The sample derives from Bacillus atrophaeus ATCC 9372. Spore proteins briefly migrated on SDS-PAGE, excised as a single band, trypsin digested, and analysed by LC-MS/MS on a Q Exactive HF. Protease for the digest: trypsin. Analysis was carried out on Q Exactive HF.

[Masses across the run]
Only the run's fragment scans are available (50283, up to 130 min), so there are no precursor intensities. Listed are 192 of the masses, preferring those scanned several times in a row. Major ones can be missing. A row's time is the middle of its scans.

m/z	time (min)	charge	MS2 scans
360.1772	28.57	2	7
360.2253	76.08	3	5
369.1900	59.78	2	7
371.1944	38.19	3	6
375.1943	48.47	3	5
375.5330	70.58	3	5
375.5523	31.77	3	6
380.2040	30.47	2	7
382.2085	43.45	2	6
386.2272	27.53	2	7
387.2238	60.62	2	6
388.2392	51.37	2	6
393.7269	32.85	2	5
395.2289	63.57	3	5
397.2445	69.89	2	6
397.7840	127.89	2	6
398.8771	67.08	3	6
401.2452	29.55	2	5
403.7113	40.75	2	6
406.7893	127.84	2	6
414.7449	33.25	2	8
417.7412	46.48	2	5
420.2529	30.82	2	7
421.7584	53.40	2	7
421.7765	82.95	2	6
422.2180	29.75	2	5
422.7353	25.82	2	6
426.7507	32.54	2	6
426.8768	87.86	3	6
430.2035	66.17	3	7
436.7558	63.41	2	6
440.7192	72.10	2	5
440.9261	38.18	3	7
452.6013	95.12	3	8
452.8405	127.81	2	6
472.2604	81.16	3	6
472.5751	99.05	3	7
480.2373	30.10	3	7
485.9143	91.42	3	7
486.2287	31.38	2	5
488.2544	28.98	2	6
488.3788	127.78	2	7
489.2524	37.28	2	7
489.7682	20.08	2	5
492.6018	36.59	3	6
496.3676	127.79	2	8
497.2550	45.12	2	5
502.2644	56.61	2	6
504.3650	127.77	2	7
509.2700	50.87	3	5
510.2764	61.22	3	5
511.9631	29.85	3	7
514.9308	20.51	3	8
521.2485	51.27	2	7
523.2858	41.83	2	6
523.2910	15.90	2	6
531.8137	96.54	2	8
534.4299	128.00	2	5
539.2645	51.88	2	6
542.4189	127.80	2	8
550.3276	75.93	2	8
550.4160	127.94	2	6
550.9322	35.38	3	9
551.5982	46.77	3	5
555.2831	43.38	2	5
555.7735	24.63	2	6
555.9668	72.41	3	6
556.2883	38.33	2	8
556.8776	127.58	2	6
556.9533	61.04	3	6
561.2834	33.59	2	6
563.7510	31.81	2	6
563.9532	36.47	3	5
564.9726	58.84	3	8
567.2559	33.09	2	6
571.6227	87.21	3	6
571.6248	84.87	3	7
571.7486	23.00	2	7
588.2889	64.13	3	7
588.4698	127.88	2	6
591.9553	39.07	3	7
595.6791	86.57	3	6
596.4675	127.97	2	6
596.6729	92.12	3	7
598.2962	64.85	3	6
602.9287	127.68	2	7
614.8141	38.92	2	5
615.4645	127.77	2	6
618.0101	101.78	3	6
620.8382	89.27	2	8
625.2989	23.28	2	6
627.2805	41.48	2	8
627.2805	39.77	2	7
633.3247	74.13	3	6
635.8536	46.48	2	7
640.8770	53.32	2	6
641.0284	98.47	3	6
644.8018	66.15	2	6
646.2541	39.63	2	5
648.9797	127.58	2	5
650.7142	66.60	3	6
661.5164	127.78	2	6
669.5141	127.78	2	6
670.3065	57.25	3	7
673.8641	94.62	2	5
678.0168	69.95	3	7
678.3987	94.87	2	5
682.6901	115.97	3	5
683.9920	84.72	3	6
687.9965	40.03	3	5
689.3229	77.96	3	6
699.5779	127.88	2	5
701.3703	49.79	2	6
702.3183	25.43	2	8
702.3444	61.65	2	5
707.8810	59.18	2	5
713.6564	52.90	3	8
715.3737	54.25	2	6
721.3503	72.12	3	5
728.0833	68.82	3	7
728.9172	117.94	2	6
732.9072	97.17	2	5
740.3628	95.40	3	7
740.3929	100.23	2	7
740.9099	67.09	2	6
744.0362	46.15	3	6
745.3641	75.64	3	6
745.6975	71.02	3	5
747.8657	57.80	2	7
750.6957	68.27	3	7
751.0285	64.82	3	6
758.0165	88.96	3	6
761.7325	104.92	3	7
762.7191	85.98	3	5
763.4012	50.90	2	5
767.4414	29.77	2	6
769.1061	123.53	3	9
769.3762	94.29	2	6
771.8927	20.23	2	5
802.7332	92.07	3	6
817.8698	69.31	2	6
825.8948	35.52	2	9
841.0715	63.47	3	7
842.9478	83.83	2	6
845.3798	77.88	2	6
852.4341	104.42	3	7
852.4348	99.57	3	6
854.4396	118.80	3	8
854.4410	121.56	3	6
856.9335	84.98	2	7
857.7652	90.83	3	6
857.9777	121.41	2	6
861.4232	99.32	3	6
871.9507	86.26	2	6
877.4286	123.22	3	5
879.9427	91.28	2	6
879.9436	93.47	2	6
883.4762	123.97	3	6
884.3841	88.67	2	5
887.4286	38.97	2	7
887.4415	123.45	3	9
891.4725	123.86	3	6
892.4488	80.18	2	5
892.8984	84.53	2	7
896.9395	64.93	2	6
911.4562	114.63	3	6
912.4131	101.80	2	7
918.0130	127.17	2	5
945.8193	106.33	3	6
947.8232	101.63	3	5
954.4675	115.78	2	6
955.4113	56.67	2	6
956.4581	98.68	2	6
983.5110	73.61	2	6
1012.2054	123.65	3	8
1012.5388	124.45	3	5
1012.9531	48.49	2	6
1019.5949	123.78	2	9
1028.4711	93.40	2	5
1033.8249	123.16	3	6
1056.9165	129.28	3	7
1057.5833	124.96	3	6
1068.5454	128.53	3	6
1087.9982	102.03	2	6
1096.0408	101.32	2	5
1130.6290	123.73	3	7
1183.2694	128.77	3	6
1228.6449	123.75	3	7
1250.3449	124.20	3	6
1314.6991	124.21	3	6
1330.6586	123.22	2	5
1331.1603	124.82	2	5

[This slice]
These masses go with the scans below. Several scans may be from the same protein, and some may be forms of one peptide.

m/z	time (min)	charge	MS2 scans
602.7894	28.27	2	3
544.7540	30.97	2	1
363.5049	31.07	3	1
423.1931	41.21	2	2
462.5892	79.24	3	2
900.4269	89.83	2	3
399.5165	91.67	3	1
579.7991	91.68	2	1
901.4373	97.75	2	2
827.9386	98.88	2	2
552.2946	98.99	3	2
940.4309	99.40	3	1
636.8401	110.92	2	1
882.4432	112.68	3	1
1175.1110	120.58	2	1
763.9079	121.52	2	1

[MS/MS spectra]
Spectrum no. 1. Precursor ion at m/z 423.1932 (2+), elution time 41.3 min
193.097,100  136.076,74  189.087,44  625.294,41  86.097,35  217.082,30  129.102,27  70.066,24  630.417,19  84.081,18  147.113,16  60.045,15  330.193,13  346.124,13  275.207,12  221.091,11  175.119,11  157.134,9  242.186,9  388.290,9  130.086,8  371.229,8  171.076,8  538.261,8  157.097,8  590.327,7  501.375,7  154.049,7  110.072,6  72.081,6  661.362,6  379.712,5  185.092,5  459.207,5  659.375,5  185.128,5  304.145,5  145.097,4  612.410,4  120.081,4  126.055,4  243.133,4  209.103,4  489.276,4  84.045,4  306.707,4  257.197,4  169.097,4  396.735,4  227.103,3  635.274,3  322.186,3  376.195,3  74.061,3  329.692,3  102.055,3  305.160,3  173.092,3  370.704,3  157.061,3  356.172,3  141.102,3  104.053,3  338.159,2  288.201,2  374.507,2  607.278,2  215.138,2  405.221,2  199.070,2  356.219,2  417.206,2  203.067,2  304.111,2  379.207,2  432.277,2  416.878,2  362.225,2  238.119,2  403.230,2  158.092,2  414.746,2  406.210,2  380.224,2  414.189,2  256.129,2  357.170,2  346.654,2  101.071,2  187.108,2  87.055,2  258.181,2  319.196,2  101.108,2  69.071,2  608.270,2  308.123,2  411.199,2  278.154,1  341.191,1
Likeliest peptide: GYSDTFR
Confidence: 95%
Also possible: none found
Protein: Glycerol kinase (glpK, A0ABM5LU50)
Peak annotations: immonium S at 60.045; immonium T at 74.061; immonium F at 120.081; immonium Y at 136.076; y1-NH3 at 158.092; y1 at 175.119; a2 at 193.097; b2 at 221.091; internal SDT at 304.111; y5-H2O^2+ at 304.145; y2-NH3 at 305.160; b3 at 308.123; y2 at 322.186; y3-H2O at 405.221; y3-NH3 at 406.210; precursor-H2O^2+ at 414.189; y4 at 538.261; y5-H2O at 607.278; y5-NH3 at 608.270; y5 at 625.294

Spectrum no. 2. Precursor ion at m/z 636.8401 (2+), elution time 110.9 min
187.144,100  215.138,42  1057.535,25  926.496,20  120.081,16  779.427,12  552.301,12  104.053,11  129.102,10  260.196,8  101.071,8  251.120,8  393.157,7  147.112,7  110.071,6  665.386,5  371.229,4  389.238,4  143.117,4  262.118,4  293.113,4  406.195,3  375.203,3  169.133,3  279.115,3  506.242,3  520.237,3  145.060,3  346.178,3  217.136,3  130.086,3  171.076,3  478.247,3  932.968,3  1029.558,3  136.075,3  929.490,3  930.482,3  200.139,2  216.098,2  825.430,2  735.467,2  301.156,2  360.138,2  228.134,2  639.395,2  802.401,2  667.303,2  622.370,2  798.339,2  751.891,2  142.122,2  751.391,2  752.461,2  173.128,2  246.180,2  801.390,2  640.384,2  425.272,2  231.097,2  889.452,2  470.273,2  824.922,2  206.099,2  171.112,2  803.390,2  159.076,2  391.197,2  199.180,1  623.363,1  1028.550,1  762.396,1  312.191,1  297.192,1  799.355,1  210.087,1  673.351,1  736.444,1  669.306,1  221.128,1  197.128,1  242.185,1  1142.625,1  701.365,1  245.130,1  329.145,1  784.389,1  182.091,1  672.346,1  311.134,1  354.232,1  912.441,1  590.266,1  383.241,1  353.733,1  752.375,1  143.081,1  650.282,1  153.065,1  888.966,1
Likeliest peptide: TLMFNIYELK isolated at M+1
Confidence: 99%
Also possible: none found
Protein: Glycerol kinase (glpK, A0ABM5LU50)
Peak annotations: immonium M at 104.053; immonium F at 120.081; y1-H2O at 129.102; y1-NH3 at 130.086; immonium Y at 136.075; y1 at 147.112; a2 at 187.144; b2-H2O at 197.128; internal NI-CO at 200.139; b2 at 215.138; internal LM-CO at 217.136; internal NI at 228.134; y2-H2O at 242.185; internal LM at 245.130; internal MF-CO at 251.120; y2 at 260.196; internal FN at 262.118; internal MF at 279.115; internal YE at 293.113; b3 at 346.178; y3-H2O at 371.229; internal FNI at 375.203; y3 at 389.238; internal NIY at 391.197; internal MFN at 393.157; internal IYE at 406.195; internal LMFN at 506.242; internal NIYE at 520.237; y4 at 552.301; b5-NH3 at 590.266; y5 at 665.386; y6-NH3 at 762.396; y6 at 779.427; y7 at 926.496; y8 at 1057.535

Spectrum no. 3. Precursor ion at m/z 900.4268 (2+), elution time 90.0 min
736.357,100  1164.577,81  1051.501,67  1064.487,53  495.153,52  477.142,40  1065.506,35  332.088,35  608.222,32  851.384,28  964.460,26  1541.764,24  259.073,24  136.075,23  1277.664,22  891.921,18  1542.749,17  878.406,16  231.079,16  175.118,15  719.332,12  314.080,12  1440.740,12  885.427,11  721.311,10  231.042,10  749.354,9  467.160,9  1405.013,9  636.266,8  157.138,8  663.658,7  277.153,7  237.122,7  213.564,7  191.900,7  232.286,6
Likeliest peptide: M[Oxidation]E[Dehydrated]TYILSLDQGTTSSR
Confidence: 90%
Also possible: none found
Protein: Glycerol kinase (glpK, A0ABM5LU50)
Peak annotations: immonium Y at 136.075; y1 at 175.118; a2 at 231.079; b2 at 259.073; internal YI at 277.153; b5 at 636.266; y7-NH3 at 719.332; y7 at 736.357; b6 at 749.354; y8 at 851.384; precursor-NH3^2+ at 891.921; y9 at 964.460; y10 at 1051.501; b9 at 1064.487; y11 at 1164.577; y12 at 1277.664; y13 at 1440.740; y14 at 1541.764

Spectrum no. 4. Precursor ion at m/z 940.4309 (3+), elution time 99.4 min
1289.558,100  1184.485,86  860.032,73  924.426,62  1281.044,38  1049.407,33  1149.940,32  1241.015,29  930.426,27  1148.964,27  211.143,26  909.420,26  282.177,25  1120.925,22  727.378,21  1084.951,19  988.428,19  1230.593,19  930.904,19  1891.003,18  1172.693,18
Likeliest peptide: no reliable match

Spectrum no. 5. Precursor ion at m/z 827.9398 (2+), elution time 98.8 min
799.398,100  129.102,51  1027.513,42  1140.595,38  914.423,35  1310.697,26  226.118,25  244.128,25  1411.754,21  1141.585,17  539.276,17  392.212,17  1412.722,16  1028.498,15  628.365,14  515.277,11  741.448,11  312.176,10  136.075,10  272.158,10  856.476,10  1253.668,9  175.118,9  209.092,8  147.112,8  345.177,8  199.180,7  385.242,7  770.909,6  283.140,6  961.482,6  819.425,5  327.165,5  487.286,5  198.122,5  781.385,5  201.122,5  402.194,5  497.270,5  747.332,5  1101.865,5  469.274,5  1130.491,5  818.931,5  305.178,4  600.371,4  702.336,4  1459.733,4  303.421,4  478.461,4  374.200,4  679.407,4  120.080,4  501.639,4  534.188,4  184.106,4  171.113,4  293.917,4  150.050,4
Likeliest peptide: DKTGLLIDPYFSGTK
Confidence: 99%
Also possible: none found
Protein: Glycerol kinase (glpK, A0ABM5LU50)
Peak annotations: immonium F at 120.080; y1-H2O at 129.102; immonium Y at 136.075; y1 at 147.112; internal GL at 171.113; b2-H2O at 226.118; b2 at 244.128; internal TGL at 272.158; y3 at 305.178; b3-H2O at 327.165; b3 at 345.177; y4-H2O at 374.200; internal TGLL at 385.242; y4 at 392.212; b4 at 402.194; a5 at 487.286; b5-H2O at 497.270; b5 at 515.277; y5 at 539.276; a6 at 600.371; b6 at 628.365; y6 at 702.336; b7 at 741.448; y7-H2O at 781.385; y7 at 799.398; precursor-H2O^2+ at 818.931; precursor-NH3^2+ at 819.425; b8 at 856.476; y8 at 914.423; y9 at 1027.513; y10 at 1140.595; y11 at 1253.668; y12 at 1310.697; y13 at 1411.754

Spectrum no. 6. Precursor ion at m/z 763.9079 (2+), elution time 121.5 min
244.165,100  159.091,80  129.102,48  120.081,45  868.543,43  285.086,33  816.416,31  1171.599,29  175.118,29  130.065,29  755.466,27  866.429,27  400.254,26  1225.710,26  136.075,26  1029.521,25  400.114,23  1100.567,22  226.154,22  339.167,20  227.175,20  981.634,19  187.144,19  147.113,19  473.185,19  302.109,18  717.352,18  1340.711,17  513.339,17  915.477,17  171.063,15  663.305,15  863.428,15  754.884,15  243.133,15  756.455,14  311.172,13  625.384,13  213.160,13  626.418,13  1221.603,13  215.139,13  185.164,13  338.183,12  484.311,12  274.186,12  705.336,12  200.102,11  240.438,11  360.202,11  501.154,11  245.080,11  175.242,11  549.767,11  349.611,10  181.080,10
Likeliest peptide: WDDELLEILGVPK
Confidence: 99%
Also possible: none found
Protein: Glycerol kinase (glpK, A0ABM5LU50)
Peak annotations: y1-H2O at 129.102; y1 at 147.113; immonium W at 159.091; y2-H2O at 226.154; y2 at 244.165; b2 at 302.109; y4 at 400.254; internal DDEL at 473.185; y5 at 513.339; y6 at 626.418; y7 at 755.466; y8 at 868.543; y9 at 981.634; y11 at 1225.710; y12 at 1340.711

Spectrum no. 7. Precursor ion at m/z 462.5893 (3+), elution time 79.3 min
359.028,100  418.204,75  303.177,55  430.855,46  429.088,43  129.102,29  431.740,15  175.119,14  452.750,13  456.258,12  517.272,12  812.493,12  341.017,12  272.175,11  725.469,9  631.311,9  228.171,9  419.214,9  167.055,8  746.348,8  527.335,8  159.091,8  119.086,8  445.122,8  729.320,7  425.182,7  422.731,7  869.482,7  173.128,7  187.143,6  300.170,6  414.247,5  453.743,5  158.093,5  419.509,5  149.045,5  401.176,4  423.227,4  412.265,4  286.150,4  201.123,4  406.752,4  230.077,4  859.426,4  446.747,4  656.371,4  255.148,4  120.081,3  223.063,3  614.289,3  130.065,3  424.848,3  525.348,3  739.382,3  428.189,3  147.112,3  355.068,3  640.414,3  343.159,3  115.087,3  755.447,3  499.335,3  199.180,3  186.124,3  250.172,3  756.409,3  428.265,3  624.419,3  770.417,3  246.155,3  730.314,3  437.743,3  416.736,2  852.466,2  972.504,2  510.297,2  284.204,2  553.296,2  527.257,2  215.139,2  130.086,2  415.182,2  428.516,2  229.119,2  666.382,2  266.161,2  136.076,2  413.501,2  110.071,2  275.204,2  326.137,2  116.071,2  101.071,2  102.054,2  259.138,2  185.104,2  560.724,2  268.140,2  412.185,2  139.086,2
Likeliest peptide: VKWILDNVDGAR
Confidence: 99%
Also possible: none found
Protein: Glycerol kinase (glpK, A0ABM5LU50)
Peak annotations: y1-NH3 at 158.093; immonium W at 159.091; y1 at 175.119; b2 at 228.171; y2 at 246.155; y5^2+ at 259.138; y3-NH3 at 286.150; y3 at 303.177; internal LDN at 343.159; y4-NH3 at 401.176; b3 at 414.247; y4 at 418.204; internal KWI at 428.265; a4 at 499.335; y5 at 517.272; b4 at 527.335; y6-NH3 at 614.289; y6 at 631.311; b5 at 640.414; y7-NH3 at 729.320; y7 at 746.348; b6 at 755.447; b7-NH3 at 852.466; y8 at 859.426; b7 at 869.482; y9 at 972.504

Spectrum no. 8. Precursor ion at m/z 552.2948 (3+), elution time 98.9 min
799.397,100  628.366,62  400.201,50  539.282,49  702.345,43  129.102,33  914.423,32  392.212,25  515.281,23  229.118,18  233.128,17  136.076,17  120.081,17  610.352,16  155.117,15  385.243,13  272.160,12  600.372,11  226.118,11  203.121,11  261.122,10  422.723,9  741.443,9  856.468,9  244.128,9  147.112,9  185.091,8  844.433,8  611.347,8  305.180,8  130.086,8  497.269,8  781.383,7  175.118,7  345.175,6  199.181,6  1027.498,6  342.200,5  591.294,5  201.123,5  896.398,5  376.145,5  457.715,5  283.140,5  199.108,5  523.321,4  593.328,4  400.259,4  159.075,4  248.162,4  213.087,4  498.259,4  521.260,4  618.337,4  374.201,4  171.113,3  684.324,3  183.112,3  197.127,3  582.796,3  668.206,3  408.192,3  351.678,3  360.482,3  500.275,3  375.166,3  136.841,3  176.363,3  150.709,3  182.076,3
The same neutral mass as scan 5, in a different charge state and at about the same time. The peaks in common include scan 5's y1, y3, y4, y5, y6, y7, y8 and y9.
Likeliest peptide: DKTGLLIDPYFSGTK
Confidence: 99%
Also possible: none found
Protein: Glycerol kinase (glpK, A0ABM5LU50)
Peak annotations: immonium F at 120.081; y1-H2O at 129.102; y1-NH3 at 130.086; immonium Y at 136.076; y1 at 147.112; internal TG at 159.075; internal GL at 171.113; internal DP-CO at 185.091; internal ID-CO at 201.123; internal DP at 213.087; b2-H2O at 226.118; internal ID at 229.118; internal PY-CO at 233.128; b2 at 244.128; y2 at 248.162; internal PY at 261.122; internal TGL at 272.160; y3 at 305.180; internal LID at 342.200; b3 at 345.175; y6^2+ at 351.678; y4-H2O at 374.201; internal TGLL at 385.243; y4 at 392.212; y7^2+ at 400.201; internal PYF at 408.192; y8^2+ at 457.715; b5-H2O at 497.269; b5-NH3 at 498.259; b5 at 515.281; y5 at 539.282; a6 at 600.372; b6-H2O at 610.352; b6-NH3 at 611.347; y11-H2O^2+ at 618.337; b6 at 628.366; y6-H2O at 684.324; y6 at 702.345; b7 at 741.443; y7-H2O at 781.383; y7 at 799.397; b8 at 856.468; y8-H2O at 896.398; y8 at 914.423; y9 at 1027.498

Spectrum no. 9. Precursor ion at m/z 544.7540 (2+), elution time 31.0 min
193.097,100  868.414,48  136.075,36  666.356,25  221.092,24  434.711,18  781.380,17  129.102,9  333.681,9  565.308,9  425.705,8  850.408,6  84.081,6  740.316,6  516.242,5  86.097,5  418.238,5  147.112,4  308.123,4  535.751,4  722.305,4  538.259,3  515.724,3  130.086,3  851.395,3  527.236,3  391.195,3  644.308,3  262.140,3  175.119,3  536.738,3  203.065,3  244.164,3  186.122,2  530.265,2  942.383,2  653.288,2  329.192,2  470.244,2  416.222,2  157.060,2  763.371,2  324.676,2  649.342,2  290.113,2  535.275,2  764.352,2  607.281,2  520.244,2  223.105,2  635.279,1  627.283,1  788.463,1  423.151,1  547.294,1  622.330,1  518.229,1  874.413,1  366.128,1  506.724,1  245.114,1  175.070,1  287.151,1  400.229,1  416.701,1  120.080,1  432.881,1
Compared with scan 1, the neutral mass is about 243.12 Da heavier. The peaks in common include scan 1's b2 and b3. Shifted by that mass: that scan's y1 to 418.238 (y3 here), y2 to 565.308 (y4 here), y4 to 781.380 (y6 here), y5 to 868.414 (y7 here).
Likeliest peptide: GYSDTFRDK
Confidence: 99%
Also possible: none found
Protein: Glycerol kinase (glpK, A0ABM5LU50)
Peak annotations: immonium K-NH3 at 84.081; immonium F at 120.080; y1-H2O at 129.102; y1-NH3 at 130.086; immonium Y at 136.075; y1 at 147.112; internal SD-CO at 175.070; a2 at 193.097; internal SD at 203.065; b2 at 221.092; y2-NH3 at 245.114; y2 at 262.140; b3-H2O at 290.113; b3 at 308.123; y5-H2O^2+ at 324.676; y5^2+ at 333.681; internal YSD at 366.128; y6^2+ at 391.195; y3-H2O at 400.229; y3 at 418.238; b4 at 423.151; y7-H2O^2+ at 425.705; y7^2+ at 434.711; y8^2+ at 516.242; precursor-H2O^2+ at 535.751; y4-H2O at 547.294; y4 at 565.308; y5 at 666.356; y6-H2O at 763.371; y6-NH3 at 764.352; y6 at 781.380; y7-H2O at 850.408; y7-NH3 at 851.395; y7 at 868.414
Likely also present: VKNSQMADLNNSPGR [z=3] - y1 at 175.119; y3 at 329.192; y4 at 416.222; y5 at 530.265; y6 at 644.308

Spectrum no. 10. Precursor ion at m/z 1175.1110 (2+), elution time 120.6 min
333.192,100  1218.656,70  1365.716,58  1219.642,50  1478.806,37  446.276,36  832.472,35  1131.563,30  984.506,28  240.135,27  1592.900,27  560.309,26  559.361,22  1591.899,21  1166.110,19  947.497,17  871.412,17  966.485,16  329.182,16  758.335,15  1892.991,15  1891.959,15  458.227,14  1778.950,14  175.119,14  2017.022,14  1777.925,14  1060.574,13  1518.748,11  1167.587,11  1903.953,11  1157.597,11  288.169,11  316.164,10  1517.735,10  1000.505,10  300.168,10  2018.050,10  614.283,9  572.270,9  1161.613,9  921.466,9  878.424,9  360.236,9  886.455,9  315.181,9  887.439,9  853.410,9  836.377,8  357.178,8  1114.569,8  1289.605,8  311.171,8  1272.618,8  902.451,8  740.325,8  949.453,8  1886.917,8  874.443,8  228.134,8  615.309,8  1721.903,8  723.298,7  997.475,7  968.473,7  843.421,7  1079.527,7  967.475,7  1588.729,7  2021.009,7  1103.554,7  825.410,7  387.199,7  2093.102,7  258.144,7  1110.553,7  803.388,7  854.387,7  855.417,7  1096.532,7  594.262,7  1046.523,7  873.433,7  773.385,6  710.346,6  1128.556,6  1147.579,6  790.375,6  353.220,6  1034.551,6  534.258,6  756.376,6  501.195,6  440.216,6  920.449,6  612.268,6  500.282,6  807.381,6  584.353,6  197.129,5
Likeliest peptide: EKAENGELLFGTIDSWLIWK
Confidence: 99%
Also possible: none found
Protein: Glycerol kinase (glpK, A0ABM5LU50)
Peak annotations: b2-H2O at 240.135; b2 at 258.144; internal WL at 300.168; b3-H2O at 311.171; y2-H2O at 315.181; y2-NH3 at 316.164; b3 at 329.182; y2 at 333.192; internal SWL at 387.199; b4-H2O at 440.216; y3 at 446.276; b4 at 458.227; y4 at 559.361; b5 at 572.270; b6-NH3 at 612.268; b7-H2O at 740.325; b7 at 758.335; y6 at 832.472; a8 at 843.421; b8-H2O at 853.410; b8-NH3 at 854.387; b8 at 871.412; y7 at 947.497; b9-H2O at 966.485; b9-NH3 at 967.475; b9-NH3 M+1 at 968.473; b9 at 984.506; b18-NH3^2+ at 1000.505; y18^2+ at 1046.523; y8 at 1060.574; b10 at 1131.563; y9 at 1161.613; precursor-H2O^2+ at 1166.110; y10 at 1218.656; b12-NH3 at 1272.618; y11 at 1365.716; y12 at 1478.806; b14 at 1517.735; b14 M+1 at 1518.748; y13 at 1591.899; y13 M+1 at 1592.900; y15 at 1777.925; b17-NH3 at 1886.917; y16 at 1891.959; b17 at 1903.953; b18 at 2017.022; y17 at 2021.009

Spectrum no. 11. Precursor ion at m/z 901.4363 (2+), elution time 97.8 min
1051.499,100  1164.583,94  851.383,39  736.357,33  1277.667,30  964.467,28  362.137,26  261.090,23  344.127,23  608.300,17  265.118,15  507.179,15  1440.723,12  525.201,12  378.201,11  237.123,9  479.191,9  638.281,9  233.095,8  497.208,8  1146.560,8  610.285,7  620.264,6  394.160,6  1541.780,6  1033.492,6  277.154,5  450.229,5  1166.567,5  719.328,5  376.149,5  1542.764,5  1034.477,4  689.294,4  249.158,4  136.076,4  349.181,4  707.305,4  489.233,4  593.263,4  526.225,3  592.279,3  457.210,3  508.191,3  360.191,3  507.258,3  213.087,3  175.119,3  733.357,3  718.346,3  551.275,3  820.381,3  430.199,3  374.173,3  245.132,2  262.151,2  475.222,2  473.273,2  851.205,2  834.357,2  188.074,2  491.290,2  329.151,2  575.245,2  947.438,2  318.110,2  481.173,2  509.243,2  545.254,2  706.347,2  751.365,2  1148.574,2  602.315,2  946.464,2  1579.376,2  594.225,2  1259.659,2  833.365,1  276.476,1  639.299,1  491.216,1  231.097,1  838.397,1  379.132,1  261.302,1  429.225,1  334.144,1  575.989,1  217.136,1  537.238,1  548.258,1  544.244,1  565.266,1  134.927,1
Against scan 3, the neutral mass is about 2.02 Da heavier. The peaks in common include that scan's y7, y8, y9, y10, y11, y12, y13 and y14. Shifted by that mass: scan 3's b2 to 261.090, b5 to 638.281, b6 to 751.365.
Likeliest peptide: METYILSLDQGTTSSR
Confidence: 99%
Also possible: none found
Protein: Glycerol kinase (glpK, A0ABM5LU50)
Peak annotations: immonium Y at 136.076; y1 at 175.119; internal ET-H2O at 213.087; internal ET at 231.097; a2 at 233.095; internal TY-CO at 237.123; internal YI-CO at 249.158; b2 at 261.090; y2 at 262.151; internal TY at 265.118; internal YI at 277.154; a3 at 334.144; b3-H2O at 344.127; y3 at 349.181; internal TYI-H2O at 360.191; b3 at 362.137; internal ETY-H2O at 376.149; internal TYI at 378.201; internal ETY at 394.160; y4 at 450.229; a4 at 497.208; b4 at 525.201; y5 at 551.275; y6 at 608.300; a5 at 610.285; b5 at 638.281; y7-H2O at 718.346; y7-NH3 at 719.328; b6-H2O at 733.357; y7 at 736.357; b6 at 751.365; b7-H2O at 820.381; y8-H2O at 833.365; y8-NH3 at 834.357; b7 at 838.397; y8 at 851.383; y9-H2O at 946.464; y9-NH3 at 947.438; y9 at 964.467; y10-H2O at 1033.492; y10-NH3 at 1034.477; y10 at 1051.499; y11 at 1164.583; y12-H2O at 1259.659; y12 at 1277.667; y13 at 1440.723; y14 at 1541.780

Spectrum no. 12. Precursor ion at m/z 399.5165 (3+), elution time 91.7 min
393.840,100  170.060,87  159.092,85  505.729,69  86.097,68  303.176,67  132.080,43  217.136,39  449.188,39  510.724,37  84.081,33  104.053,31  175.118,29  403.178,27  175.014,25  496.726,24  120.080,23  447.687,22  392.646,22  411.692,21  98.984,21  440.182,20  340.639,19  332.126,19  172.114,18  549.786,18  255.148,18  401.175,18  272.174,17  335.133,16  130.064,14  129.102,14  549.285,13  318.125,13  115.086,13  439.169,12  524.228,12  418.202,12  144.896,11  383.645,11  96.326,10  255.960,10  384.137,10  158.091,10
Against scan 7, this peptide measures about 189.22 Da lighter. Shared peaks include scan 7's y1, y3 and y4.
Likeliest peptide: WILDNVDGAR plus a calcium ion in place of two protons (+37.947 Da), site not determined
Confidence: 90%
Also possible: none found
Protein: Glycerol kinase (glpK, A0ABM5LU50)
Peak annotations: immonium L/I at 86.097; y1-NH3 at 158.091; immonium W at 159.092; y1 at 175.118; a2 at 272.174; y3 at 303.176; y7-H2O^2+ at 383.645; y7^2+ at 392.646; precursor-NH3^3+ at 393.840; y4-NH3 at 401.175; y4 at 418.202; y8-H2O^2+ at 440.182; y8^2+ at 449.188; y9-H2O^2+ at 496.726; y9^2+ at 505.729

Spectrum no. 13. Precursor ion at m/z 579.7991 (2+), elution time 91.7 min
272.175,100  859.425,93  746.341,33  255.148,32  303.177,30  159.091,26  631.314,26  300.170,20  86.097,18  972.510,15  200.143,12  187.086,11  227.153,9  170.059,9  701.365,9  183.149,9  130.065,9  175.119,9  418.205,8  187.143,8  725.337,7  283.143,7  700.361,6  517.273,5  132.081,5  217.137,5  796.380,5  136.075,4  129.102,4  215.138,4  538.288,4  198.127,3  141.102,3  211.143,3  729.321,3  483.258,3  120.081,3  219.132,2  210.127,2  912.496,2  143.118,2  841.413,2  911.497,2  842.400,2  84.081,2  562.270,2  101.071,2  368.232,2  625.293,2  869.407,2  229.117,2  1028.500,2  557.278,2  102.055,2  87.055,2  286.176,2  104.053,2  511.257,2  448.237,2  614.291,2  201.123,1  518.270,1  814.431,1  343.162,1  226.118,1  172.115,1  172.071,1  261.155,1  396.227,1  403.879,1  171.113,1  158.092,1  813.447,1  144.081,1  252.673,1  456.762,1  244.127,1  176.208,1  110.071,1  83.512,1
Compared with scan 12, the neutral mass is about 37.94 Da lighter. Shared peaks include scan 12's y1, y3 and y4.
Likeliest peptide: WILDNVDGAR
Confidence: 99%
Also possible: none found
Protein: Glycerol kinase (glpK, A0ABM5LU50)
Peak annotations: immonium L/I at 86.097; immonium N at 87.055; y1-NH3 at 158.092; immonium W at 159.091; y1 at 175.119; internal LD-CO at 201.123; internal LD at 229.117; a2 at 272.175; b2 at 300.170; y3 at 303.177; internal LDN at 343.162; y4 at 418.205; y5 at 517.273; y6-NH3 at 614.291; b5-NH3 at 625.293; y6 at 631.314; y7-NH3 at 729.321; y7 at 746.341; y8-H2O at 841.413; y8-NH3 at 842.400; y8 at 859.425; y9 at 972.510

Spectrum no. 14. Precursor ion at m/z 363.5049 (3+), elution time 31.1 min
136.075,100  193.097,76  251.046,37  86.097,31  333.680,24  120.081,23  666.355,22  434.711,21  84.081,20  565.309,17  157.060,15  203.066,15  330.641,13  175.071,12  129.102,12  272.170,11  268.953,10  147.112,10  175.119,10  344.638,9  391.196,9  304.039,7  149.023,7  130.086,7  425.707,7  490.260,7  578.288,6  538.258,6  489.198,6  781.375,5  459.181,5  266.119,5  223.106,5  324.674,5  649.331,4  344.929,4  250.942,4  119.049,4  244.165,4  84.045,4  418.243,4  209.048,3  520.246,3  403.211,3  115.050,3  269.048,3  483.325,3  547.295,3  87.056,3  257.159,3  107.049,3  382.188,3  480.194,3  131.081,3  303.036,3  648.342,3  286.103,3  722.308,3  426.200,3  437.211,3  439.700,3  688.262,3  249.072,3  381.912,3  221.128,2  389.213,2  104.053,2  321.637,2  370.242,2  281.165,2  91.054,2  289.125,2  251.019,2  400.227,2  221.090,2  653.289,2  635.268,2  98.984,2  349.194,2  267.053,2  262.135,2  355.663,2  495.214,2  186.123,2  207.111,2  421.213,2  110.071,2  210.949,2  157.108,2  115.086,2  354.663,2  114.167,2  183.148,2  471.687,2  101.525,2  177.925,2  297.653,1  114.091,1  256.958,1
Same neutral mass as scan 9, in a different charge state and at about the same time. Shared peaks include scan 9's y2, y3, y4, y5, y5^2+, y6, y6^2+ and y7^2+.
Likeliest peptide: GYSDTFRDK
Confidence: 99%
Also possible: none found
Protein: Glycerol kinase (glpK, A0ABM5LU50)
Peak annotations: immonium K-NH3 at 84.081; immonium F at 120.081; y1-H2O at 129.102; y1-NH3 at 130.086; immonium Y at 136.075; y1 at 147.112; internal SD-CO at 175.071; a2 at 193.097; internal SD at 203.066; b2 at 221.090; y2 at 262.135; y5-H2O^2+ at 324.674; y5^2+ at 333.680; y6-H2O^2+ at 382.188; y6^2+ at 391.196; y3-H2O at 400.227; y3 at 418.243; y7-H2O^2+ at 425.707; y7-NH3^2+ at 426.200; y7^2+ at 434.711; internal DTFR at 520.246; y4-H2O at 547.295; y4 at 565.309; y5-H2O at 648.342; y5-NH3 at 649.331; y5 at 666.355; y6 at 781.375

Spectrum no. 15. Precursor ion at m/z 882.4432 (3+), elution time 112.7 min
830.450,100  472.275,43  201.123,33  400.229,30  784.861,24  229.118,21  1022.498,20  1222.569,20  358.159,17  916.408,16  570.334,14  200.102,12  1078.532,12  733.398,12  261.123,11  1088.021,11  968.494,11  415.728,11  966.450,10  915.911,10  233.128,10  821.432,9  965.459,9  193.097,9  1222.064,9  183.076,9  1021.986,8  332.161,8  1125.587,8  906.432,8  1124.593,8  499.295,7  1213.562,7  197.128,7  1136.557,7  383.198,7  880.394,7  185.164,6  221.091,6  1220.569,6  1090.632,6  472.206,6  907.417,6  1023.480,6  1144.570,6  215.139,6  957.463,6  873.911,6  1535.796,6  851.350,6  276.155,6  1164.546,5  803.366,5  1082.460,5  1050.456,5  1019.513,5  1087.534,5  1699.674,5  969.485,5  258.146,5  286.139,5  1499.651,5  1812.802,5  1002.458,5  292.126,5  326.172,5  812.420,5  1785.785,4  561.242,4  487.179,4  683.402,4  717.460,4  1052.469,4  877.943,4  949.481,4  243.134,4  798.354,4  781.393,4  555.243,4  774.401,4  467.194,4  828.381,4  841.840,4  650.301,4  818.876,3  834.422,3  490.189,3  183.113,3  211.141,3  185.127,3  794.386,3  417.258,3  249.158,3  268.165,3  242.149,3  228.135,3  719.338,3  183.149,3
Likeliest peptide: unidentified

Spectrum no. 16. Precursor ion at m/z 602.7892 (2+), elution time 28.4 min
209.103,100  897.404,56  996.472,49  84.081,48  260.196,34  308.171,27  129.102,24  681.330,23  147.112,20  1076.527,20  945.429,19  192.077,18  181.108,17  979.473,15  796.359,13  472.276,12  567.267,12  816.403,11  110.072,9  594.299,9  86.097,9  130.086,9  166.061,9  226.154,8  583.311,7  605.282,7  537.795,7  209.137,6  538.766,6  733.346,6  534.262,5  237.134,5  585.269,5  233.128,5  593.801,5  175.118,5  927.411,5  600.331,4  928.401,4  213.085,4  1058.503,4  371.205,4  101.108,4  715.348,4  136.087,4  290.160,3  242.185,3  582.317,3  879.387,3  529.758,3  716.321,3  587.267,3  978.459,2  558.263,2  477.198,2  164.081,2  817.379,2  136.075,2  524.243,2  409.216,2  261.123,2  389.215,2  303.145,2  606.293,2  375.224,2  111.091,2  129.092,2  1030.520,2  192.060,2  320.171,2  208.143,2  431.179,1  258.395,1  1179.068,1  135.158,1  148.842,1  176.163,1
Likeliest peptide: AHVTDFSNASR
Confidence: 99%
Also possible: none found
Protein: Glycerol kinase (glpK, A0ABM5LU50)
Peak annotations: immonium H at 110.072; y1 at 175.118; a2 at 181.108; b2 at 209.103; internal HV-CO at 209.137; internal HV at 237.134; b3-H2O at 290.160; b3 at 308.171; b4 at 409.216; b5 at 524.243; y5 at 534.262; y10-H2O^2+ at 558.263; y10^2+ at 567.267; y6 at 681.330; y7 at 796.359; y8-H2O at 879.387; y8 at 897.404; y9-H2O at 978.459; y9 at 996.472
Likely also present: KPYTDQPDIK [z=2] - y1 at 147.112; b2 at 226.154; y2 at 260.196; y3 at 375.224; b3 at 389.215; y4 at 472.276; y5 at 600.331; b6 at 733.346; y7 at 816.403; b8 at 945.429; y8 at 979.473; y9 at 1076.527

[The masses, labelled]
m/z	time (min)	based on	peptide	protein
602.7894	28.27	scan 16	AHVTDFSNASR	glpK
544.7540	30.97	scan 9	GYSDTFRDK	glpK
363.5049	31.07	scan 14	GYSDTFRDK	glpK
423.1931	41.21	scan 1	GYSDTFR	glpK
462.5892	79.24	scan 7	VKWILDNVDGAR	glpK
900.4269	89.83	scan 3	M[Oxidation]E[Dehydrated]TYILSLDQGTTSSR	glpK
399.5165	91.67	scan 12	WILDNVDGAR, carrying a calcium ion in place of two protons (+37.947 Da) at an undetermined site	glpK
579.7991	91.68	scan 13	WILDNVDGAR	glpK
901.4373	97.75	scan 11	METYILSLDQGTTSSR	glpK
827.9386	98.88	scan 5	DKTGLLIDPYFSGTK	glpK
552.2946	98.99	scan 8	DKTGLLIDPYFSGTK	glpK
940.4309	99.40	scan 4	unlabelled	-
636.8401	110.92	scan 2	TLMFNIYELK isolated at M+1	glpK
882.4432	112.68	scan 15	unlabelled	-
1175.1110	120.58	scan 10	EKAENGELLFGTIDSWLIWK	glpK
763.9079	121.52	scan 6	WDDELLEILGVPK	glpK

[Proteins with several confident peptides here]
- Scans 1, 2, 3, 5, 6, 7, 8, 9, 10, 11, 12, 13, 14 and 16: 10 peptides of Glycerol kinase (glpK, A0ABM5LU50). These scans cover residues 1-16, 118-171 and 177-210 of its 496 residues.